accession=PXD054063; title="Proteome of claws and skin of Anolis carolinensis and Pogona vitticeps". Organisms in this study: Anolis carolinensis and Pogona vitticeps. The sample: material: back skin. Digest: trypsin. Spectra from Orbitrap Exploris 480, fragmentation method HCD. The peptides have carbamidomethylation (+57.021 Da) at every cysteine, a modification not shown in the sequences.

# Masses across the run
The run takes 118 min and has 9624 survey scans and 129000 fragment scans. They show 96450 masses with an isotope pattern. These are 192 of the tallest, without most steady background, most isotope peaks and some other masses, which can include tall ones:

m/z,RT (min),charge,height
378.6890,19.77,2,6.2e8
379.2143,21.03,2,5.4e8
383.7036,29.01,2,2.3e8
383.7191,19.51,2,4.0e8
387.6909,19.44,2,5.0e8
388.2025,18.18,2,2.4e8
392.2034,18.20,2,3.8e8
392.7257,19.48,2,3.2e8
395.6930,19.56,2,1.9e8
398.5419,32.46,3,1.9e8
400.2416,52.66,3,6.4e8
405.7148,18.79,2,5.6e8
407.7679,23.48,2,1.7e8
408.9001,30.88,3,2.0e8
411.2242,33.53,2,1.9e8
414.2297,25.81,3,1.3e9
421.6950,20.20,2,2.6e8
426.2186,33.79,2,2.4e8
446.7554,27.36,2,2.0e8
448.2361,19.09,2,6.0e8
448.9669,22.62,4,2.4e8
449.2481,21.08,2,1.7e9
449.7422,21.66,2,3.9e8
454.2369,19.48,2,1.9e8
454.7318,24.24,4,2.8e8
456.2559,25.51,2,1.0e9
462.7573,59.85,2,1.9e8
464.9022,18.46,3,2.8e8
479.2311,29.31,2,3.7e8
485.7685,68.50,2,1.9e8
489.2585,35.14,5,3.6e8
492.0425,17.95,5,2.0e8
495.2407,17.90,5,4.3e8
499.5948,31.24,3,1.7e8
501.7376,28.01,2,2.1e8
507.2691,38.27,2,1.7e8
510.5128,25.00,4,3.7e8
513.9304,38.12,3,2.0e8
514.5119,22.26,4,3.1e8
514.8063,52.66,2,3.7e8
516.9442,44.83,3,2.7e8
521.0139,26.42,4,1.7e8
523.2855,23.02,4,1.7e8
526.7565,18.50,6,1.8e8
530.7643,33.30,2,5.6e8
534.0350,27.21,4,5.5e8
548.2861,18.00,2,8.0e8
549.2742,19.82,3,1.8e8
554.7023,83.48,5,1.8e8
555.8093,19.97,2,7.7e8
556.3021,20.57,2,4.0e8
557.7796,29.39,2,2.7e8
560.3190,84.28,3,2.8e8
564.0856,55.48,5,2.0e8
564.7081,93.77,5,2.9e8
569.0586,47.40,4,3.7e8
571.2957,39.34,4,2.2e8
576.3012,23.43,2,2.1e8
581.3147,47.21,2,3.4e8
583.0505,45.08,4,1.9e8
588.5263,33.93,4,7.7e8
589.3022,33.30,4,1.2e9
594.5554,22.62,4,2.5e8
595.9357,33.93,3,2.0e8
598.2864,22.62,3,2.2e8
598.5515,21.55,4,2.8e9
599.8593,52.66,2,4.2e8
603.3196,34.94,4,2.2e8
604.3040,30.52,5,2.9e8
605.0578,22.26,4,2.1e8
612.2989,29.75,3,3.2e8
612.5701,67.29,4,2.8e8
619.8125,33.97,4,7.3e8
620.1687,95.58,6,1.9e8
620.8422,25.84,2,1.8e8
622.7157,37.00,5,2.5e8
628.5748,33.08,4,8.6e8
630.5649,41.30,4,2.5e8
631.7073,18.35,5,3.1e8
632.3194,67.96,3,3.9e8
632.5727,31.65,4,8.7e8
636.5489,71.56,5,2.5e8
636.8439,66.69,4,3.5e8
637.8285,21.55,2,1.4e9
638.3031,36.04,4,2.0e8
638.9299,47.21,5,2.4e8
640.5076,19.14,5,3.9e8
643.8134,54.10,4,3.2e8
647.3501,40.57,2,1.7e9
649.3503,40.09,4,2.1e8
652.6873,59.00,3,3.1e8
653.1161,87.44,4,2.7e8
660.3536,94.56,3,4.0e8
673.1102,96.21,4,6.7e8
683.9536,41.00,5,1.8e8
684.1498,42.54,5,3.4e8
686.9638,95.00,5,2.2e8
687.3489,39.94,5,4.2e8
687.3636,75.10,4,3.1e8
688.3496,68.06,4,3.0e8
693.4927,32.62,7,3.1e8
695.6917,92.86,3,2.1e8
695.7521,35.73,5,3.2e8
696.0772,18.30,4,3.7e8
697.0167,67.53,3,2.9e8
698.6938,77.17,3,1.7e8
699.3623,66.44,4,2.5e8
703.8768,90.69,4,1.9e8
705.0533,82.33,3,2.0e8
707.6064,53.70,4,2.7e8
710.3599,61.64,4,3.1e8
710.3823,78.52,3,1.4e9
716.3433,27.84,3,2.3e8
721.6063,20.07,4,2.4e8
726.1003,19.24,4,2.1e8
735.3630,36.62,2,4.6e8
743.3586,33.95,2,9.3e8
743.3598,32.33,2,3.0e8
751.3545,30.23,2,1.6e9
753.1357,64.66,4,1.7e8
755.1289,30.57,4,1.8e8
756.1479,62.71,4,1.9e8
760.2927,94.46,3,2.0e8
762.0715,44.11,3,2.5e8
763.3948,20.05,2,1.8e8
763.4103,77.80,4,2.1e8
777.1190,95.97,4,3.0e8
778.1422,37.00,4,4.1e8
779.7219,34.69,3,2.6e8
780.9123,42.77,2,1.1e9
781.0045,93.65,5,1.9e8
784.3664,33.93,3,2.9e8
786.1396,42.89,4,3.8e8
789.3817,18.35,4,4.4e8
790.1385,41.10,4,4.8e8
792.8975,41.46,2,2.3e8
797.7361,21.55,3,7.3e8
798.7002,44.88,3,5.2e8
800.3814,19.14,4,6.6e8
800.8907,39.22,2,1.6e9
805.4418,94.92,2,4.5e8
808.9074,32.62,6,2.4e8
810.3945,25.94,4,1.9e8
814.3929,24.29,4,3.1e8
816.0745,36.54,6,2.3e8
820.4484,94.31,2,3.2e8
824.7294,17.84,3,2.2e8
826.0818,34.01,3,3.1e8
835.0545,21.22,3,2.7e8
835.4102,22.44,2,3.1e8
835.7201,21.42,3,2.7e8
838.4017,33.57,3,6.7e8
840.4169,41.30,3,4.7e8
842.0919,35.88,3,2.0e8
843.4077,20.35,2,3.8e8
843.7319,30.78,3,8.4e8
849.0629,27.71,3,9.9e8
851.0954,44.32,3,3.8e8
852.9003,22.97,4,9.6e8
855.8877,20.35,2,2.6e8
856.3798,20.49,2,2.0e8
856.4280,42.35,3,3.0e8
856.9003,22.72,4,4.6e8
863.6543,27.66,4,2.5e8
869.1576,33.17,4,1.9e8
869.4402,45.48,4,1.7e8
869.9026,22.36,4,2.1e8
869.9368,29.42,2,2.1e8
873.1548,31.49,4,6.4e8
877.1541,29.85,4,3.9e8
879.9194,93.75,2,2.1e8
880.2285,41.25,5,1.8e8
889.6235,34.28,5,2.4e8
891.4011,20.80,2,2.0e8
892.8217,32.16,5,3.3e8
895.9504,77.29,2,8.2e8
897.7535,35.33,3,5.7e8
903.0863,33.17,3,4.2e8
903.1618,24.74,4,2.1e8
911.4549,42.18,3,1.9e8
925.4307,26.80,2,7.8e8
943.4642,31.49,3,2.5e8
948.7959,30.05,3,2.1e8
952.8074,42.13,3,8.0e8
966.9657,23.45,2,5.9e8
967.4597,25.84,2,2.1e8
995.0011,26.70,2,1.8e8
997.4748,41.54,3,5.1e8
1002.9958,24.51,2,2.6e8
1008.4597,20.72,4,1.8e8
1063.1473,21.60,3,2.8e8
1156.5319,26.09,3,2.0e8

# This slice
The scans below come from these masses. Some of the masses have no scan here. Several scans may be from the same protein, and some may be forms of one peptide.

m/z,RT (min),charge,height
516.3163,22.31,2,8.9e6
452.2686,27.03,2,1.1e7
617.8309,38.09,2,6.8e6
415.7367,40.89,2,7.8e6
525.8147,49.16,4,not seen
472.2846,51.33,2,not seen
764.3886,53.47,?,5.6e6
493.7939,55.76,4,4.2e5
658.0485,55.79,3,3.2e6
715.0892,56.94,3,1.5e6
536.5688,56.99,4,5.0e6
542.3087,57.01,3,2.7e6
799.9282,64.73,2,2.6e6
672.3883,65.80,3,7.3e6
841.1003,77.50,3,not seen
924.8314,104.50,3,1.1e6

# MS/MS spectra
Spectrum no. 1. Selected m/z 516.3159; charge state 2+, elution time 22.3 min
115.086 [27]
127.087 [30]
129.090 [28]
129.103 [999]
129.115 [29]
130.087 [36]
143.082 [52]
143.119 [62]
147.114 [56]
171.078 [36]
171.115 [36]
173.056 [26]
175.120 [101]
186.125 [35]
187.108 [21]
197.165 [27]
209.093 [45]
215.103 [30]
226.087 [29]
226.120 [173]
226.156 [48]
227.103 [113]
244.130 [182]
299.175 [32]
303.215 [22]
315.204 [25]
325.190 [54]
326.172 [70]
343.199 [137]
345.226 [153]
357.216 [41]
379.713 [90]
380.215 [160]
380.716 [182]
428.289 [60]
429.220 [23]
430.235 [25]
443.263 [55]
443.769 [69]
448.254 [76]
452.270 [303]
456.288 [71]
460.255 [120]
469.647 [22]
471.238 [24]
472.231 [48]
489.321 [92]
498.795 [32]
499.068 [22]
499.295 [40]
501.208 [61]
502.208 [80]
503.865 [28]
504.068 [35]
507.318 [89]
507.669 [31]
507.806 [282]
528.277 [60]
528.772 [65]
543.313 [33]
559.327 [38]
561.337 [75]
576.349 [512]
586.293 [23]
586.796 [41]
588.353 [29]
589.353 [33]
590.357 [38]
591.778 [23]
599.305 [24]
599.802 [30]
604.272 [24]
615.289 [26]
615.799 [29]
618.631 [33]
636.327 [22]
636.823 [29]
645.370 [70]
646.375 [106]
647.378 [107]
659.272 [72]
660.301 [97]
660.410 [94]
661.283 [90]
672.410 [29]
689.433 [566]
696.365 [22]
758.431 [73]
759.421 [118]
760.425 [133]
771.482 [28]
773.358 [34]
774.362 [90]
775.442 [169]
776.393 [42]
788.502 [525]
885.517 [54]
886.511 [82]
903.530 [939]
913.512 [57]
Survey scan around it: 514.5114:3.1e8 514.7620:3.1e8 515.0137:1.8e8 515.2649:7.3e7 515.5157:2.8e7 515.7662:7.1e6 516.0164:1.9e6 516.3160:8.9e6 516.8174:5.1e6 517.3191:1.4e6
Shortlist: {"KDVLSSVRK": "high, 99%"}
Source protein: Collagen alpha-3(VI) chain isoform X2 (COL6A3, A0A6J0UD58)
Identified fragments:
- y1-18, 129.103
- R immonium, 129.115
- y1-17, 130.087
- y1, 147.114
- internal-SV, 187.108
- internal-DV, 215.103
- b2-18, 226.120
- b2-17, 227.103
- b2, 244.130
- y2, 303.215
- a3, 315.204
- b3-18, 325.190
- b3-17, 326.172
- b3, 343.199
- a4, 428.289
- b8^2, 443.263
- y8^2, 452.270
- b4, 456.288
- y4, 489.321
- parent-17^2, 507.806
- b5, 543.313
- y5-17, 559.327
- y5, 576.349
- y6-17, 672.410
- y6, 689.433
- y7-17, 771.482
- y7, 788.502
- b8, 885.517
- y8-17, 886.511
- y8, 903.530

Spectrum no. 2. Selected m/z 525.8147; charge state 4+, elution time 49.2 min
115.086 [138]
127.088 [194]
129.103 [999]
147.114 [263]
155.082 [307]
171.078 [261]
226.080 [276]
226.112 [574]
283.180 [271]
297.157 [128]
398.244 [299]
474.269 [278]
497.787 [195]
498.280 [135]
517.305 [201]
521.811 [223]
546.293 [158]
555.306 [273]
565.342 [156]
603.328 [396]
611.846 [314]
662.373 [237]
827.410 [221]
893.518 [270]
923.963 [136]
Shortlist: {"KIKPVGGPTLDTGSALRYVK": "fairly high, 90%"}
Source protein: Collagen alpha-3(VI) chain isoform X2 (COL6A3, A0A6J0UD58)
Identified fragments:
- internal-GP-28, 127.088
- y1-18, 129.103
- y1, 147.114
- internal-GP, 155.082
- y4^2, 283.180
- y13^3, 474.269
- y9^2, 497.787
- y10-18^2, 546.293
- y10^2, 555.306
- y4, 565.342
- y11-17^2, 603.328
- y11^2, 611.846
- y12^2, 662.373
- y8, 893.518

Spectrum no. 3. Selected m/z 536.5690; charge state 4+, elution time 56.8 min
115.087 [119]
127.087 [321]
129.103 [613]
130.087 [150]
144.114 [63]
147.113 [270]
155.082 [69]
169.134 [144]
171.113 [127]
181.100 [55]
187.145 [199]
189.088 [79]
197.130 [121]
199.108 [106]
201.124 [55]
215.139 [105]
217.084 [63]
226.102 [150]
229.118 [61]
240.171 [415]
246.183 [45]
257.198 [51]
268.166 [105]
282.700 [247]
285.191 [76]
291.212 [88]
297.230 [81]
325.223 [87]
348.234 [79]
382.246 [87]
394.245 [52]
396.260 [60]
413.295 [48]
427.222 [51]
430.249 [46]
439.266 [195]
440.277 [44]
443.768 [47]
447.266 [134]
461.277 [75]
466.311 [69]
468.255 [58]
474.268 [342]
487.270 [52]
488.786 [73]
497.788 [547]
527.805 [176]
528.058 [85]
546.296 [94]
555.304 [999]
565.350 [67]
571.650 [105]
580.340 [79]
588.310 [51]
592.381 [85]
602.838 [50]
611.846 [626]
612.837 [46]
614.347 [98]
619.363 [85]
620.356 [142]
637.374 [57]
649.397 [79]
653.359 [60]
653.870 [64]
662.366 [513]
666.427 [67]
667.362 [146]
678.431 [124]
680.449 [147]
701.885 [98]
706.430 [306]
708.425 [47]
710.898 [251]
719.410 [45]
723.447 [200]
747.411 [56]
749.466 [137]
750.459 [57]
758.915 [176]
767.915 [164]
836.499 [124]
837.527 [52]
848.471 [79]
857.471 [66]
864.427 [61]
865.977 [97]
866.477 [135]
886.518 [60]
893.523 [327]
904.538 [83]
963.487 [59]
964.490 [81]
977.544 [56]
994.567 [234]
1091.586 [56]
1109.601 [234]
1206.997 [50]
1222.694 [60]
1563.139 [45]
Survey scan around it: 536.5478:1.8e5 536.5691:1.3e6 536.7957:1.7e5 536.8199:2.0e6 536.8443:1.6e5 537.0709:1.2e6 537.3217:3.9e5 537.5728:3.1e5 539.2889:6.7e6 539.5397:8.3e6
Shortlist: no reliable match

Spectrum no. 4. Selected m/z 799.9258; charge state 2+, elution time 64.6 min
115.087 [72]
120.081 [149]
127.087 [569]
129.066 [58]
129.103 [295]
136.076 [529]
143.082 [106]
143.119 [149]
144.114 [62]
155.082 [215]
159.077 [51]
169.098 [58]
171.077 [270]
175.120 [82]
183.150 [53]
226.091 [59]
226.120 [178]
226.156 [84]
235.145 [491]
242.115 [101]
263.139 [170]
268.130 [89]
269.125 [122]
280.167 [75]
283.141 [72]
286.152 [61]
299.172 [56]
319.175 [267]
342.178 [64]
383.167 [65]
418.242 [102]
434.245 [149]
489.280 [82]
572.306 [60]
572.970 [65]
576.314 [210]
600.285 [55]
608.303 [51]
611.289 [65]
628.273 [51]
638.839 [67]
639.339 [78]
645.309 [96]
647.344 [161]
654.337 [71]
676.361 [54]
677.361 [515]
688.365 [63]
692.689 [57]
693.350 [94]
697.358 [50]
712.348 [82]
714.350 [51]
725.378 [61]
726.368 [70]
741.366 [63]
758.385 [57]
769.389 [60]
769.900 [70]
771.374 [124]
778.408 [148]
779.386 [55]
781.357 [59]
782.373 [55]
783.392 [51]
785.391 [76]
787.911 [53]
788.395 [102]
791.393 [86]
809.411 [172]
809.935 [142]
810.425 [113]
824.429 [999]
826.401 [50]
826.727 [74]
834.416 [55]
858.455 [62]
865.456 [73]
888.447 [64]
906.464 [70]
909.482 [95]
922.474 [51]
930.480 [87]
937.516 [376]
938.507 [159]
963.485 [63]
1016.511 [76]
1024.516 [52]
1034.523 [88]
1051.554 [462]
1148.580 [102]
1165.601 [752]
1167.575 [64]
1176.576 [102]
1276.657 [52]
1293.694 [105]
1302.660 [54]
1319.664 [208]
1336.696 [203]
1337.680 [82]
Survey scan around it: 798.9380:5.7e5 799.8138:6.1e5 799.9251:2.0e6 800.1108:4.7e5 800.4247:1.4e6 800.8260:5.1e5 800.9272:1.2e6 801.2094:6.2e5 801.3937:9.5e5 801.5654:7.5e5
Shortlist: {"YVK[Carbamyl]NNLFTSAVGSR": "fairly high, 90%"}
Source protein: Collagen alpha-3(VI) chain isoform X2 (COL6A3, A0A6J0UD58)
Identified fragments:
- F immonium, 120.081
- Y immonium, 136.076
- internal-SA, 159.077
- y1, 175.120
- a2, 235.145
- b2, 263.139
- internal-K[Carbamyl]N, 286.152
- y3, 319.175
- internal-NNL, 342.178
- y4, 418.242
- b3, 434.245
- y5, 489.280
- y6, 576.314
- b5-17, 645.309
- y7, 677.361
- b6-17, 758.385
- y8, 824.429
- b7, 922.474
- y9, 937.516
- y10-17, 1034.523
- y10, 1051.554
- y11-17, 1148.580
- y11, 1165.601
- b12-18, 1319.664
- y12, 1336.696
- b12, 1337.680

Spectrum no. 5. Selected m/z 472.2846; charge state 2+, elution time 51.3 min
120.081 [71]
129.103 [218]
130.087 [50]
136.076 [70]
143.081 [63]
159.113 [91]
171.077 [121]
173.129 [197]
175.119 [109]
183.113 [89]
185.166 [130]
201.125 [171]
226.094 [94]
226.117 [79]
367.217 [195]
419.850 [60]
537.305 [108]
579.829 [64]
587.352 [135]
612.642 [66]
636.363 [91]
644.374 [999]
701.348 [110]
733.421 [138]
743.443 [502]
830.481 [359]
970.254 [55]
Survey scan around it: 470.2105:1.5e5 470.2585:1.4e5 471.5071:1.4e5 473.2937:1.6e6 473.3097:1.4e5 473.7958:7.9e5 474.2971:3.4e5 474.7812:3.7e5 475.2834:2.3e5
Shortlist: {"LSVGAELVR": "fairly high, 90%"}
Source protein: Collagen alpha-3(VI) chain isoform X2 (COL6A3, A0A6J0UD58)
Identified fragments:
- a2, 173.129
- y1, 175.119
- b2-18, 183.113
- b2, 201.125
- y5, 587.352
- y6, 644.374
- y7, 743.443
- y8, 830.481

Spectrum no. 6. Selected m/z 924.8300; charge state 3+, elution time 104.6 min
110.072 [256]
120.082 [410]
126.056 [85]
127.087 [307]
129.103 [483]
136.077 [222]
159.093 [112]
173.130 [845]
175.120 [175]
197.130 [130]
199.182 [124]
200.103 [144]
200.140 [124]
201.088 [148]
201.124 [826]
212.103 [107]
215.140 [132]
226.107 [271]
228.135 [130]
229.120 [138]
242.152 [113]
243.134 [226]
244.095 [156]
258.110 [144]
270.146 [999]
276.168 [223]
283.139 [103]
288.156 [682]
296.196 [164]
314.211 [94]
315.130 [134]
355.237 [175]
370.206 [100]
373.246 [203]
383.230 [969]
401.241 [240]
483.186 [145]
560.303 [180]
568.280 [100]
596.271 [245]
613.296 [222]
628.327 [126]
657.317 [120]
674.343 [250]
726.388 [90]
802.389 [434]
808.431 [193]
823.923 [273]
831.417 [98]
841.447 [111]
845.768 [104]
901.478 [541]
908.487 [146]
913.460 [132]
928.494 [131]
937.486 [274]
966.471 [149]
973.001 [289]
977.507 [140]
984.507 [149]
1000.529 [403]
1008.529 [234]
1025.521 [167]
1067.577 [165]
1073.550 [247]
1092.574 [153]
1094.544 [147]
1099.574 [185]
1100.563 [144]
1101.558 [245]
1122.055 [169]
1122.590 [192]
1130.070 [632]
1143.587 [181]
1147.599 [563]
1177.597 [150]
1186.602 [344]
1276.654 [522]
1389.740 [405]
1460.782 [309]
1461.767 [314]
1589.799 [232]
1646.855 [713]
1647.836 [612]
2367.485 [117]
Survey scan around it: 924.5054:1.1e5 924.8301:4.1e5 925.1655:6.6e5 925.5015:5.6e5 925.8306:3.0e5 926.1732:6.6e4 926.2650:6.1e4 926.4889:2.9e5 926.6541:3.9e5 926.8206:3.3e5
Shortlist: {"SLSILGGEAANIGEALEFVVQNHFTR": "fairly high, 90%"}
Source protein: Collagen alpha-3(VI) chain isoform X2 (COL6A3, A0A6J0UD58)
Identified fragments:
- H immonium, 110.072
- F immonium, 120.082
- a2, 173.130
- y1, 175.120
- internal-NI-28, 200.140
- internal-EA, 201.088
- b2, 201.124
- internal-LE-28, 215.140
- internal-NI, 228.135
- internal-LE, 243.134
- internal-GGE, 244.095
- internal-GEA, 258.110
- b3-18, 270.146
- y2, 276.168
- b3, 288.156
- internal-LSI, 314.211
- internal-GGEA, 315.130
- a4, 373.246
- b4-18, 383.230
- b4, 401.241
- y4, 560.303
- y5-17, 657.317
- y5, 674.343
- y6, 802.389
- y14^2, 823.923
- y7, 901.478
- y16-18^2, 928.494
- y16^2, 937.486
- y17^2, 973.001
- y8, 1000.529
- y18^2, 1008.529
- y20-18^2, 1092.574
- y20^2, 1101.558
- y21^2, 1130.070
- y9, 1147.599
- y22-18^2, 1177.597
- y22^2, 1186.602
- y10, 1276.654
- y11, 1389.740
- y12, 1460.782
- y13, 1589.799
- y14, 1646.855

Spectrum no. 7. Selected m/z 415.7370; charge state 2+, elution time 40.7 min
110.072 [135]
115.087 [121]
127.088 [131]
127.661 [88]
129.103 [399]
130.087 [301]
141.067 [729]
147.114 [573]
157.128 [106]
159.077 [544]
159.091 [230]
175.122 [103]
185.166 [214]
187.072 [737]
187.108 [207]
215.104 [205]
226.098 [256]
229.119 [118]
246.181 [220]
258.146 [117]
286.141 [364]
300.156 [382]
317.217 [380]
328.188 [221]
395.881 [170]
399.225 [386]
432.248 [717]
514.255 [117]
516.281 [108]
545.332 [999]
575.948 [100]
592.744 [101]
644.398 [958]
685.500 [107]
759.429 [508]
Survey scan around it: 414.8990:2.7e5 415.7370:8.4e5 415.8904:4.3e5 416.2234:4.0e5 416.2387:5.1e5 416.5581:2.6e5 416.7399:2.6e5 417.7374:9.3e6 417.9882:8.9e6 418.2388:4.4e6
Shortlist: {"ADVLDAVK": "high, 99%"}
Source protein: Collagen alpha-3(VI) chain isoform X2 (COL6A3, A0A6J0UD58)
Identified fragments:
- y1-18, 129.103
- y1-17, 130.087
- y1, 147.114
- a2, 159.077
- b2, 187.072
- internal-DV-28, 187.108
- internal-DV, 215.104
- internal-LD, 229.119
- y2, 246.181
- a3, 258.146
- b3, 286.141
- internal-LDA, 300.156
- y3, 317.217
- internal-DVL, 328.188
- b4, 399.225
- y4, 432.248
- b5, 514.255
- y5, 545.332
- y6, 644.398
- y7, 759.429

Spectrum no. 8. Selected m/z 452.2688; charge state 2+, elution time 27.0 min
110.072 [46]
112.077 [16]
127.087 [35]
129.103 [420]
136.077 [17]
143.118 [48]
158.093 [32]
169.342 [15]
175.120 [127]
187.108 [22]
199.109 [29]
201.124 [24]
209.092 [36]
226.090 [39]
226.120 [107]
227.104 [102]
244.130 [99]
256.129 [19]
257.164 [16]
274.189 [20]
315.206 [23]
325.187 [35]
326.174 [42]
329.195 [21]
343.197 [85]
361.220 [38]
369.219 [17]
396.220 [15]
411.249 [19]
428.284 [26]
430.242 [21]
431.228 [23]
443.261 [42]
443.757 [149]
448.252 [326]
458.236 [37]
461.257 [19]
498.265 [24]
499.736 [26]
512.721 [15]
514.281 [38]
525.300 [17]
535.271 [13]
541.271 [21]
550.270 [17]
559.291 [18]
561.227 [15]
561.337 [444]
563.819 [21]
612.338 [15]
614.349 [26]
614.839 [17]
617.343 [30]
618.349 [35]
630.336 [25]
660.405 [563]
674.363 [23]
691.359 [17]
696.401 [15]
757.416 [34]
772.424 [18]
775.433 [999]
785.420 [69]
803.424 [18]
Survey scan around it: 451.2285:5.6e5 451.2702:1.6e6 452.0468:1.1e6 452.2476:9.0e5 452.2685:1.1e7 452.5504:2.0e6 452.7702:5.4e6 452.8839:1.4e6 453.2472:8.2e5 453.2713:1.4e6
Against scan 1, the neutral mass is about 128.09 Da lighter. Recurring here: that scan's b2 and b3. Moved by the same mass: that scan's y2 to 175.120 (y1 here), y4 to 361.220 (y3 here), y5 to 448.252 (y4 here), y6 to 561.337 (y5 here), y7 to 660.405 (y6 here).
Shortlist: {"KDVLSSVR": "high, 99%"}
Source protein: Collagen alpha-3(VI) chain isoform X2 (COL6A3, A0A6J0UD58)
Identified fragments:
- y1-17, 158.093
- y1, 175.120
- internal-SV, 187.108
- internal-LS, 201.124
- b2-18, 226.120
- b2-17, 227.104
- b2, 244.130
- y2-17, 257.164
- y2, 274.189
- a3, 315.206
- b3-18, 325.187
- b3-17, 326.174
- b3, 343.197
- y3, 361.220
- y4-18, 430.242
- y4-17, 431.228
- parent-18^2, 443.261
- parent-17^2, 443.757
- y4, 448.252
- b5-18, 525.300
- y5, 561.337
- b6-18, 612.338
- y6, 660.405
- y7-18, 757.416
- y7, 775.433

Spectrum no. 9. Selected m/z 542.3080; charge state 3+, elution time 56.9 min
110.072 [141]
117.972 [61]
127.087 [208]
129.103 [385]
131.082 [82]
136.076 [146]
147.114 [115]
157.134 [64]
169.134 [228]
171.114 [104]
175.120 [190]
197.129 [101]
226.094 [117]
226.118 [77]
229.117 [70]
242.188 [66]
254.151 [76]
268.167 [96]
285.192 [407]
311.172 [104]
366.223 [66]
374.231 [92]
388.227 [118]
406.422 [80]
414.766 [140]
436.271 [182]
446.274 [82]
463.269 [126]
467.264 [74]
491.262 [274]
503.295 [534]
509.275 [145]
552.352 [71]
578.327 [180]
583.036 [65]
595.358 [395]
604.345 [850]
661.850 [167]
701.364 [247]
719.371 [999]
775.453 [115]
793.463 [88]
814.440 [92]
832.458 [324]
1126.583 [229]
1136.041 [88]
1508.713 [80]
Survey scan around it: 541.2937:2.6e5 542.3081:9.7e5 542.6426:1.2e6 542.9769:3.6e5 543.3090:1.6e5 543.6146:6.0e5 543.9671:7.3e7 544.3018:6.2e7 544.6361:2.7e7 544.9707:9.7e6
Shortlist: {"[Carbamyl]-IKPVGGPTLDTGSALR": "low, 60%", "IK[Carbamyl]PVGGPTLDTGSALR": "very low, 25%"}
Source protein: Collagen alpha-3(VI) chain isoform X2 (COL6A3, A0A6J0UD58)
Identified fragments (first sequence):
- a1, 129.103
- internal-PV-28, 169.134
- y1, 175.120
- internal-PV, 197.129
- internal-LD, 229.117
- internal-PVG, 254.151
- b2-17, 268.167
- b2, 285.192
- internal-PVGG, 311.172
- b8-18^2, 388.227
- y4, 446.274
- y5, 503.295
- internal-PVGGPT, 509.275
- b6-17, 578.327
- b6, 595.358
- y6, 604.345
- y7-18, 701.364
- y7, 719.371
- b8-18, 775.453
- b8, 793.463
- y8-18, 814.440
- y8, 832.458
- y12-18, 1126.583

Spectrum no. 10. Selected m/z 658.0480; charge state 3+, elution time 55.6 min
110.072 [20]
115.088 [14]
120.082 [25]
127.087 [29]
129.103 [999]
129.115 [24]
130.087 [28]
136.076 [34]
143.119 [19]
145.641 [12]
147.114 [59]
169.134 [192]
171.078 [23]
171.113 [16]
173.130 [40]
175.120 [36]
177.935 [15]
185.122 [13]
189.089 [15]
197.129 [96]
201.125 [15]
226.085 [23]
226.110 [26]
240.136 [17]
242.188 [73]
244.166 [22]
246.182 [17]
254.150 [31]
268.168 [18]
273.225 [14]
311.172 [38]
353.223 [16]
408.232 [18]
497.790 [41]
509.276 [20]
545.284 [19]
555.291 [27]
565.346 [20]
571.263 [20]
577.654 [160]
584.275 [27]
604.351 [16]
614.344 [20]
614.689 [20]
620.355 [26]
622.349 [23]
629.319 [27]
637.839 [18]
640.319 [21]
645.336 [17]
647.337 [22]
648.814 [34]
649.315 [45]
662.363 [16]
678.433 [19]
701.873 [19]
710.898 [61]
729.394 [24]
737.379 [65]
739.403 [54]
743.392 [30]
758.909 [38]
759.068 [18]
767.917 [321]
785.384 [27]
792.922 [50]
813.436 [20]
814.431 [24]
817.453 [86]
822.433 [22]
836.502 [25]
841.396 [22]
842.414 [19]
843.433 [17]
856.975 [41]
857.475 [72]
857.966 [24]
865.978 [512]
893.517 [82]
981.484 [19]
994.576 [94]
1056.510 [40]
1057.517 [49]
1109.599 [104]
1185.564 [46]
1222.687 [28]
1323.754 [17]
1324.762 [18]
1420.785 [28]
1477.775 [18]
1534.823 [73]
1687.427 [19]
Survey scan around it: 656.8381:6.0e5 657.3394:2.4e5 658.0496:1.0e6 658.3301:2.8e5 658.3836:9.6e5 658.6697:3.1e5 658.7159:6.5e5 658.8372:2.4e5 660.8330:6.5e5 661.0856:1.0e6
Relative to scan 2, this peptide measures about 128.11 Da lighter. Shared peaks include scan 2's y1, y4, y8, y9^2 and y12^2.
Shortlist: {"IKPVGGPTLDTGSALRYVK": "high, 99%"}
Source protein: Collagen alpha-3(VI) chain isoform X2 (COL6A3, A0A6J0UD58)
Identified fragments:
- y1-18, 129.103
- R immonium, 129.115
- y1-17, 130.087
- Y immonium, 136.076
- y1, 147.114
- internal-PV-28, 169.134
- internal-PV, 197.129
- b2, 242.188
- y2, 246.182
- internal-PVG, 254.150
- b6-17^2, 268.168
- internal-PVGG, 311.172
- y9^2, 497.790
- internal-PVGGPT, 509.276
- y4, 565.346
- y17^3, 577.654
- y18^3, 620.355
- y12^2, 662.363
- y5, 678.433
- y13^2, 710.898
- y14^2, 739.403
- y15-18^2, 758.909
- y15^2, 767.917
- y16^2, 817.453
- y7, 836.502
- y17-18^2, 856.975
- y17-17^2, 857.475
- y17^2, 865.978
- y8, 893.517
- y9, 994.576
- y10, 1109.599
- y11, 1222.687
- y13, 1420.785
- y15, 1534.823

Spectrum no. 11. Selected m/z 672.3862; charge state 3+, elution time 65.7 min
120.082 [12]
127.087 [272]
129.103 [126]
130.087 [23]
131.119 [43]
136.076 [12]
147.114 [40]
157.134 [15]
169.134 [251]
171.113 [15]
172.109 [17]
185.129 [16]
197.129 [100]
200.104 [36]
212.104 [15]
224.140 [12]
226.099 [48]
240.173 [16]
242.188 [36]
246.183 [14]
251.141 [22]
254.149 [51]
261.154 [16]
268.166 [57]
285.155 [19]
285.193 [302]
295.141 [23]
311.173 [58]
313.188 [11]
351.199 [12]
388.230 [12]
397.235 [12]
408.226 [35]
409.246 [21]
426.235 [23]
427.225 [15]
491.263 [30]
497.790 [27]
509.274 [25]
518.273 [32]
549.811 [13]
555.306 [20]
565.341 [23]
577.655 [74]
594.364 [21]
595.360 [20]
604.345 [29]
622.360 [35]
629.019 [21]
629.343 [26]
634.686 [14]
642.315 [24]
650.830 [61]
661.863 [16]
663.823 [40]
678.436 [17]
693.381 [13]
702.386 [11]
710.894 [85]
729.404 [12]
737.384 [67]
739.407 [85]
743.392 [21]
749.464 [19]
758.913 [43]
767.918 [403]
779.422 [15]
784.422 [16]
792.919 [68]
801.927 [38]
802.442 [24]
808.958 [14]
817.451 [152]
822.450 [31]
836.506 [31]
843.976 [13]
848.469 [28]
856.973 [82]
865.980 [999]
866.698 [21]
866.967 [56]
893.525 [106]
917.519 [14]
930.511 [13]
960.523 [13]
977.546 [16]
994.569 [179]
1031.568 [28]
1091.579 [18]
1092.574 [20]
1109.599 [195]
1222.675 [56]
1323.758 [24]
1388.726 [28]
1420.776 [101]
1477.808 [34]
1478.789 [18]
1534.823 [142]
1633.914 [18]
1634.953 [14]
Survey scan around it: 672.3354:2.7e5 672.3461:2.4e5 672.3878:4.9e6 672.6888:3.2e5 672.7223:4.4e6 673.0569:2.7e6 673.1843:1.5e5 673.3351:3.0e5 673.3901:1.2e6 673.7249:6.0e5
Relative to scan 10, this peptide measures about 43.01 Da heavier. The peaks in common include that scan's y13, y13^2, y14^2, y15, y15^2, y16^2, y17^2 and y17^3. Shifted by that mass, divided by the ion's charge: that scan's y18^3 to 634.686.
Shortlist: {"IK[Carbamyl]PVGGPTLDTGSALRYVK": "fairly high, 90%"}
Source protein: Collagen alpha-3(VI) chain isoform X2 (COL6A3, A0A6J0UD58)
Identified fragments:
- y1-18, 129.103
- y1-17, 130.087
- Y immonium, 136.076
- y1, 147.114
- internal-AL-28, 157.134
- internal-PV-28, 169.134
- internal-AL, 185.129
- internal-PV, 197.129
- internal-GGP, 212.104
- y2, 246.183
- internal-PVG, 254.149
- b5-17^2, 261.154
- b2-17, 268.166
- b2, 285.193
- internal-PVGG, 311.173
- b8-18^2, 388.230
- b8^2, 397.235
- internal-PVGGP, 408.226
- y3, 409.246
- y9^2, 497.790
- internal-PVGGPT, 509.274
- y10^2, 555.306
- y4, 565.341
- y17^3, 577.655
- b6, 595.360
- y18^3, 634.686
- y5, 678.436
- y13-17^2, 702.386
- y13^2, 710.894
- y14^2, 739.407
- y6, 749.464
- y15-18^2, 758.913
- y15^2, 767.918
- y16^2, 817.451
- y7, 836.506
- y17-18^2, 856.973
- y17^2, 865.980
- y8, 893.525
- y9-17, 977.546
- y9, 994.569
- y10-18, 1091.579
- y10-17, 1092.574
- y10, 1109.599
- y11, 1222.675
- y13, 1420.776
- y14, 1477.808
- y15, 1534.823
- y16, 1633.914

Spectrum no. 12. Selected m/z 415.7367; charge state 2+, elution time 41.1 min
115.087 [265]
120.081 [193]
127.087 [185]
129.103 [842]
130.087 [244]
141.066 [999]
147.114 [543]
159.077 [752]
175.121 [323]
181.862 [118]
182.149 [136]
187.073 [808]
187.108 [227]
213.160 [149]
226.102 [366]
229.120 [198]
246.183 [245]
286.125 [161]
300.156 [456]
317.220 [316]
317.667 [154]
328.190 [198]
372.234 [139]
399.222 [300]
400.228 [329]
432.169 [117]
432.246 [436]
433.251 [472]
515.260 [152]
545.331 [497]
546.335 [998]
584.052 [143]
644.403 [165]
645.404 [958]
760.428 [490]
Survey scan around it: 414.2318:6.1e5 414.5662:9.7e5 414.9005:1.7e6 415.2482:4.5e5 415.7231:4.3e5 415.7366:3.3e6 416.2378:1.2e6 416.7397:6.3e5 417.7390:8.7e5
The same precursor as scan 7 and at about the same time. The peaks in common include scan 7's b2, b4, y1, y2, y3, y4, y5 and y6.
Shortlist: {"ADVLDAVK": "high, 99%"}
Source protein: Collagen alpha-3(VI) chain isoform X2 (COL6A3, A0A6J0UD58)
Identified fragments:
- y1-18, 129.103
- y1-17, 130.087
- y1, 147.114
- a2, 159.077
- b2, 187.073
- y2, 246.183
- internal-LDA, 300.156
- y3, 317.220
- internal-DVL, 328.190
- b4, 399.222
- y4, 432.246
- y5, 545.331
- y6, 644.403

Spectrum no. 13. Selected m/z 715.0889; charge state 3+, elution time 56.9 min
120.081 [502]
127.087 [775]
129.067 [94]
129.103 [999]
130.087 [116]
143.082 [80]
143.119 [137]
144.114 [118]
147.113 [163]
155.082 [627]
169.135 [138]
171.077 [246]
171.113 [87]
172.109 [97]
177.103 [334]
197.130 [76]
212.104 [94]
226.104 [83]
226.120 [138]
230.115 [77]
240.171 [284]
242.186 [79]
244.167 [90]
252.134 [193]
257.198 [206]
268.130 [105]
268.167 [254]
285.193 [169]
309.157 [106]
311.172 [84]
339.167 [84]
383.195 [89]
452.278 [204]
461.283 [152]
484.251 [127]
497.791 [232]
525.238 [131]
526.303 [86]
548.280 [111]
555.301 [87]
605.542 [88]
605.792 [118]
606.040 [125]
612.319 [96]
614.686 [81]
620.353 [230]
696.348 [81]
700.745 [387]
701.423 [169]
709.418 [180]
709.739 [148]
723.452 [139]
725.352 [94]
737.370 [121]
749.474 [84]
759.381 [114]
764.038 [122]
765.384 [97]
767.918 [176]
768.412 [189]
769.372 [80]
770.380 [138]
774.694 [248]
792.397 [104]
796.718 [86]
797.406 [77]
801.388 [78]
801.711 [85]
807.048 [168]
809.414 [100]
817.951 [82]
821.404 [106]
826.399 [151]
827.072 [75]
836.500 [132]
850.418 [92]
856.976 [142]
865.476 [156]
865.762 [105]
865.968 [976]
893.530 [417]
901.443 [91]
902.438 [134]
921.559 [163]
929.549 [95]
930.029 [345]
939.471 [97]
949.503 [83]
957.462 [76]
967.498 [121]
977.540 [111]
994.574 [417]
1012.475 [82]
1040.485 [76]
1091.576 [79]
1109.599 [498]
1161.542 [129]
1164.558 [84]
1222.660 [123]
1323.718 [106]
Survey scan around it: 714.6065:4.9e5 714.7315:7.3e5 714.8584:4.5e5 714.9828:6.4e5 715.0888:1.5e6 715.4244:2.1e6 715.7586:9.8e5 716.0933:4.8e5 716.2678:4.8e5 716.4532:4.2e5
Compared with scan 2, this peptide measures about 43.02 Da heavier. The peaks in common include that scan's y1, y8, y9^2 and y10^2.
Shortlist: {"K[Carbamyl]IKPVGGPTLDTGSALRYVK": "fairly high, 85%"}
Source protein: Collagen alpha-3(VI) chain isoform X2 (COL6A3, A0A6J0UD58)
Identified fragments:
- y1-18, 129.103
- y1-17, 130.087
- a1, 144.114
- y1, 147.113
- internal-GGP, 212.104
- a2, 257.198
- b2-17, 268.167
- b2, 285.193
- internal-PVGG, 311.172
- b9-18^2, 452.278
- b9^2, 461.283
- y9^2, 497.791
- y10^2, 555.301
- y18^3, 620.353
- b7, 723.452
- y6, 749.474
- y15^2, 767.918
- y7, 836.500
- y17-18^2, 856.976
- y17^2, 865.968
- y8, 893.530
- b9, 921.559
- y18^2, 930.029
- y9-17, 977.540
- y9, 994.574
- y10-18, 1091.576
- y10, 1109.599
- y12, 1323.718

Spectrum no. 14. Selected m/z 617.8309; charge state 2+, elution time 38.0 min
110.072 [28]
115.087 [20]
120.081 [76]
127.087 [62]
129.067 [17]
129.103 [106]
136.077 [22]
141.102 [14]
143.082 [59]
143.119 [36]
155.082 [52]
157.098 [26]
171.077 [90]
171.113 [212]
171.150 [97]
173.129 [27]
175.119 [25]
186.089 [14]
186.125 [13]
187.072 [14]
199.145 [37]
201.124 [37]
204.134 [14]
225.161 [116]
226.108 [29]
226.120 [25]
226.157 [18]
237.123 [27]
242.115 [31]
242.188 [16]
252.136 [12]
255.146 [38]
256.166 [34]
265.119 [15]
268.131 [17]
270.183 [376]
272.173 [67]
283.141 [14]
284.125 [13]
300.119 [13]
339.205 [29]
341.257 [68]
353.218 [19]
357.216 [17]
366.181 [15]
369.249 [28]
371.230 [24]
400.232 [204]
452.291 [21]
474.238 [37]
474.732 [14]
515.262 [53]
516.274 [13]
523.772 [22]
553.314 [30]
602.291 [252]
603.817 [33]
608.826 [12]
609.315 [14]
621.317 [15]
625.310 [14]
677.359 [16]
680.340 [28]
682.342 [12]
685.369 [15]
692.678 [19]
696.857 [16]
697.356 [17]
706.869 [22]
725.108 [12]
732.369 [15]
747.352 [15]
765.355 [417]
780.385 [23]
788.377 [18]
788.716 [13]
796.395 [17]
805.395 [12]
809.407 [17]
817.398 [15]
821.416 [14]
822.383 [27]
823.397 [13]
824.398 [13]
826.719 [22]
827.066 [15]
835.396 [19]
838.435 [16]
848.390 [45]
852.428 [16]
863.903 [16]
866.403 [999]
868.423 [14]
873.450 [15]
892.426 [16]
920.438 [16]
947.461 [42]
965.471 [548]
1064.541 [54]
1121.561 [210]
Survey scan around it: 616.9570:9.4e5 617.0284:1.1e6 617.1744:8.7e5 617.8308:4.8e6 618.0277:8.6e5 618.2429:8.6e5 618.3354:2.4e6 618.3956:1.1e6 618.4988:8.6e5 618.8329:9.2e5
Shortlist: {"IGVVTYSDQPR": "high, 99%"}
Source protein: Collagen alpha-3(VI) chain isoform X2 (COL6A3, A0A6J0UD58)
Identified fragments:
- internal-GV-28, 129.103
- Y immonium, 136.077
- a2, 143.119
- internal-GV, 157.098
- b2, 171.113
- internal-VV-28, 171.150
- internal-VT-28, 173.129
- y1, 175.119
- internal-VV, 199.145
- internal-VT, 201.124
- internal-QP, 226.120
- internal-TY-28, 237.123
- a3, 242.188
- y2-17, 255.146
- internal-GVV, 256.166
- internal-TY, 265.119
- b3, 270.183
- y2, 272.173
- a4, 341.257
- internal-GVVT, 357.216
- b4, 369.249
- y3, 400.232
- b5-18, 452.291
- y8-18^2, 474.238
- y4, 515.262
- y9-18^2, 523.772
- y5, 602.291
- parent-18^2, 608.826
- parent-17^2, 609.315
- y6, 765.355
- y7-18, 848.390
- y7, 866.403
- y8-18, 947.461
- y8, 965.471
- y9, 1064.541
- y10, 1121.561

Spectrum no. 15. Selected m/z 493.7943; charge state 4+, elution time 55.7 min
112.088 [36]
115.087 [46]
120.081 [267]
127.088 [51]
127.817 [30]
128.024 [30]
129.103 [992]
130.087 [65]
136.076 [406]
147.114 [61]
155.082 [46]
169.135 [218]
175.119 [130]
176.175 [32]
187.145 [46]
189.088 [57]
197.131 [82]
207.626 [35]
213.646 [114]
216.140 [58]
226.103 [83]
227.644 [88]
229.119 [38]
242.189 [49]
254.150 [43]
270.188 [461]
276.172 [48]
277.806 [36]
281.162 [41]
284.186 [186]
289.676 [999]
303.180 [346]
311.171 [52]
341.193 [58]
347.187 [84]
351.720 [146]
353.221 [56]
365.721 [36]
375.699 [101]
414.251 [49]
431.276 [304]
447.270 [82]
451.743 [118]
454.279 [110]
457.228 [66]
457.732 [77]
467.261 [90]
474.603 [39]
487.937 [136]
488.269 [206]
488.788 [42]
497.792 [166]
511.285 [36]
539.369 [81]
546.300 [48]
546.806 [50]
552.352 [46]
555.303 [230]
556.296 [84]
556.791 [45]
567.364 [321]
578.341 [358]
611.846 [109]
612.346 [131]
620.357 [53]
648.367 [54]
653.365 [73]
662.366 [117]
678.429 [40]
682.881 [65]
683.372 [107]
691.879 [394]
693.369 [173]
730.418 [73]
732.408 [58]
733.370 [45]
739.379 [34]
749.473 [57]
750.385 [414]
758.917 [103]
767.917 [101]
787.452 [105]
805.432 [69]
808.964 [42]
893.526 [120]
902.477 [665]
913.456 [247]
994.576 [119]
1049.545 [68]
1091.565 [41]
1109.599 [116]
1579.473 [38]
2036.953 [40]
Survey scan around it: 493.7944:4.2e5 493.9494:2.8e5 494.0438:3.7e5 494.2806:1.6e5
Same neutral mass as scan 10, in a different charge state and at about the same time. Recurring here: that scan's y5, y8, y9, y9^2, y10, y12^2, y15^2 and y18^3.
Shortlist: {"IKPVGGPTLDTGSALRYVK": "fairly high, 90%"}
Source protein: Collagen alpha-3(VI) chain isoform X2 (COL6A3, A0A6J0UD58)
Identified fragments:
- R-17 immonium, 112.088
- y1-18, 129.103
- y1-17, 130.087
- Y immonium, 136.076
- y1, 147.114
- b2, 242.189
- y8^2, 447.270
- y9-18^2, 488.788
- y9^2, 497.792
- y10-18^2, 546.300
- y10-18^2 13C, 546.806
- b6, 552.352
- y10^2, 555.303
- y11^2, 611.846
- b13^2, 612.346
- y18^3, 620.357
- y12-18^2, 653.365
- y12^2, 662.366
- y5, 678.429
- y6, 749.473
- y15-18^2, 758.917
- y15^2, 767.917
- y8, 893.526
- y9, 994.576
- y10, 1109.599

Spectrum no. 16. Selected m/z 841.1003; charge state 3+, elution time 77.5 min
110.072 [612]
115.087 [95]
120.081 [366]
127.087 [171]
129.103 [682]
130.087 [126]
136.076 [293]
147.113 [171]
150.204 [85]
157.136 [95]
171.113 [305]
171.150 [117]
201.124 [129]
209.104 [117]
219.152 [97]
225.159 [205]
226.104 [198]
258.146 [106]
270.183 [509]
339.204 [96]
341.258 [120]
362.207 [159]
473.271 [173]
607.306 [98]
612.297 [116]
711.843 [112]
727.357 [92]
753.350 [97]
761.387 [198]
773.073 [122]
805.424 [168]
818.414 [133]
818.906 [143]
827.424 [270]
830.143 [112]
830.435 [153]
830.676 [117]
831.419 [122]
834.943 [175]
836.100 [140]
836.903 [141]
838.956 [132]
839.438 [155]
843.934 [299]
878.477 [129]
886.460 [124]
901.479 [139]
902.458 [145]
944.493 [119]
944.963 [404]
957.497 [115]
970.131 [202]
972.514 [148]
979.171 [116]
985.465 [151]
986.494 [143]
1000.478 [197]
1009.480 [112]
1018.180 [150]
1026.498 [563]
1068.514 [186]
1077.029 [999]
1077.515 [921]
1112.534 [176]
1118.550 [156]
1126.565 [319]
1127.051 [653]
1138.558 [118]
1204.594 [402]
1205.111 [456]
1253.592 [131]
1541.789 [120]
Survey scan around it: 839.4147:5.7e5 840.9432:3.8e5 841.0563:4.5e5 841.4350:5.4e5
Shortlist: {"IGVVTYSDQPRTAFFLNSYSQK": "high, 99%"}
Source protein: Collagen alpha-3(VI) chain isoform X2 (COL6A3, A0A6J0UD58)
Identified fragments:
- F immonium, 120.081
- y1-18, 129.103
- y1-17, 130.087
- Y immonium, 136.076
- y1, 147.113
- b2, 171.113
- y2-17, 258.146
- b3, 270.183
- y3, 362.207
- y5, 612.297
- y14-18^2, 834.943
- y7, 839.438
- y14^2, 843.934
- y16^2, 944.963
- y8, 986.494
- y17^2, 1026.498
- y18-17^2, 1068.514
- y18^2, 1077.029
- y19^2, 1126.565
- y10, 1204.594
- y13-17, 1541.789

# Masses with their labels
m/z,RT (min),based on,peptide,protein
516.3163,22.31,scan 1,KDVLSSVRK,COL6A3
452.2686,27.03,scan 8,KDVLSSVR,COL6A3
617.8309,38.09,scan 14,IGVVTYSDQPR,COL6A3
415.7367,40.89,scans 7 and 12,ADVLDAVK,COL6A3
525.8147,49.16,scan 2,KIKPVGGPTLDTGSALRYVK,COL6A3
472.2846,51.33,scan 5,LSVGAELVR,COL6A3
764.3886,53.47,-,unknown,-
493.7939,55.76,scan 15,IKPVGGPTLDTGSALRYVK,COL6A3
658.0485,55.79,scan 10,IKPVGGPTLDTGSALRYVK,COL6A3
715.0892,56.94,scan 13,K[Carbamyl]IKPVGGPTLDTGSALRYVK,COL6A3
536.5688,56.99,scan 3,unknown,-
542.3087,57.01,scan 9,[Carbamyl]-IKPVGGPTLDTGSALR (site uncertain),COL6A3
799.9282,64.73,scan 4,YVK[Carbamyl]NNLFTSAVGSR,COL6A3
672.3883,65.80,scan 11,IK[Carbamyl]PVGGPTLDTGSALRYVK,COL6A3
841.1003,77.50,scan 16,IGVVTYSDQPRTAFFLNSYSQK,COL6A3
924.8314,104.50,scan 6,SLSILGGEAANIGEALEFVVQNHFTR,COL6A3

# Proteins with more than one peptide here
- Scans 1, 2, 4, 5, 6, 7, 8, 9, 10, 11, 12, 13, 14, 15 and 16: 11 peptides of Collagen alpha-3(VI) chain isoform X2 (COL6A3, A0A6J0UD58). These scans cover residues 271-335 and 505-543 of its 3058 residues.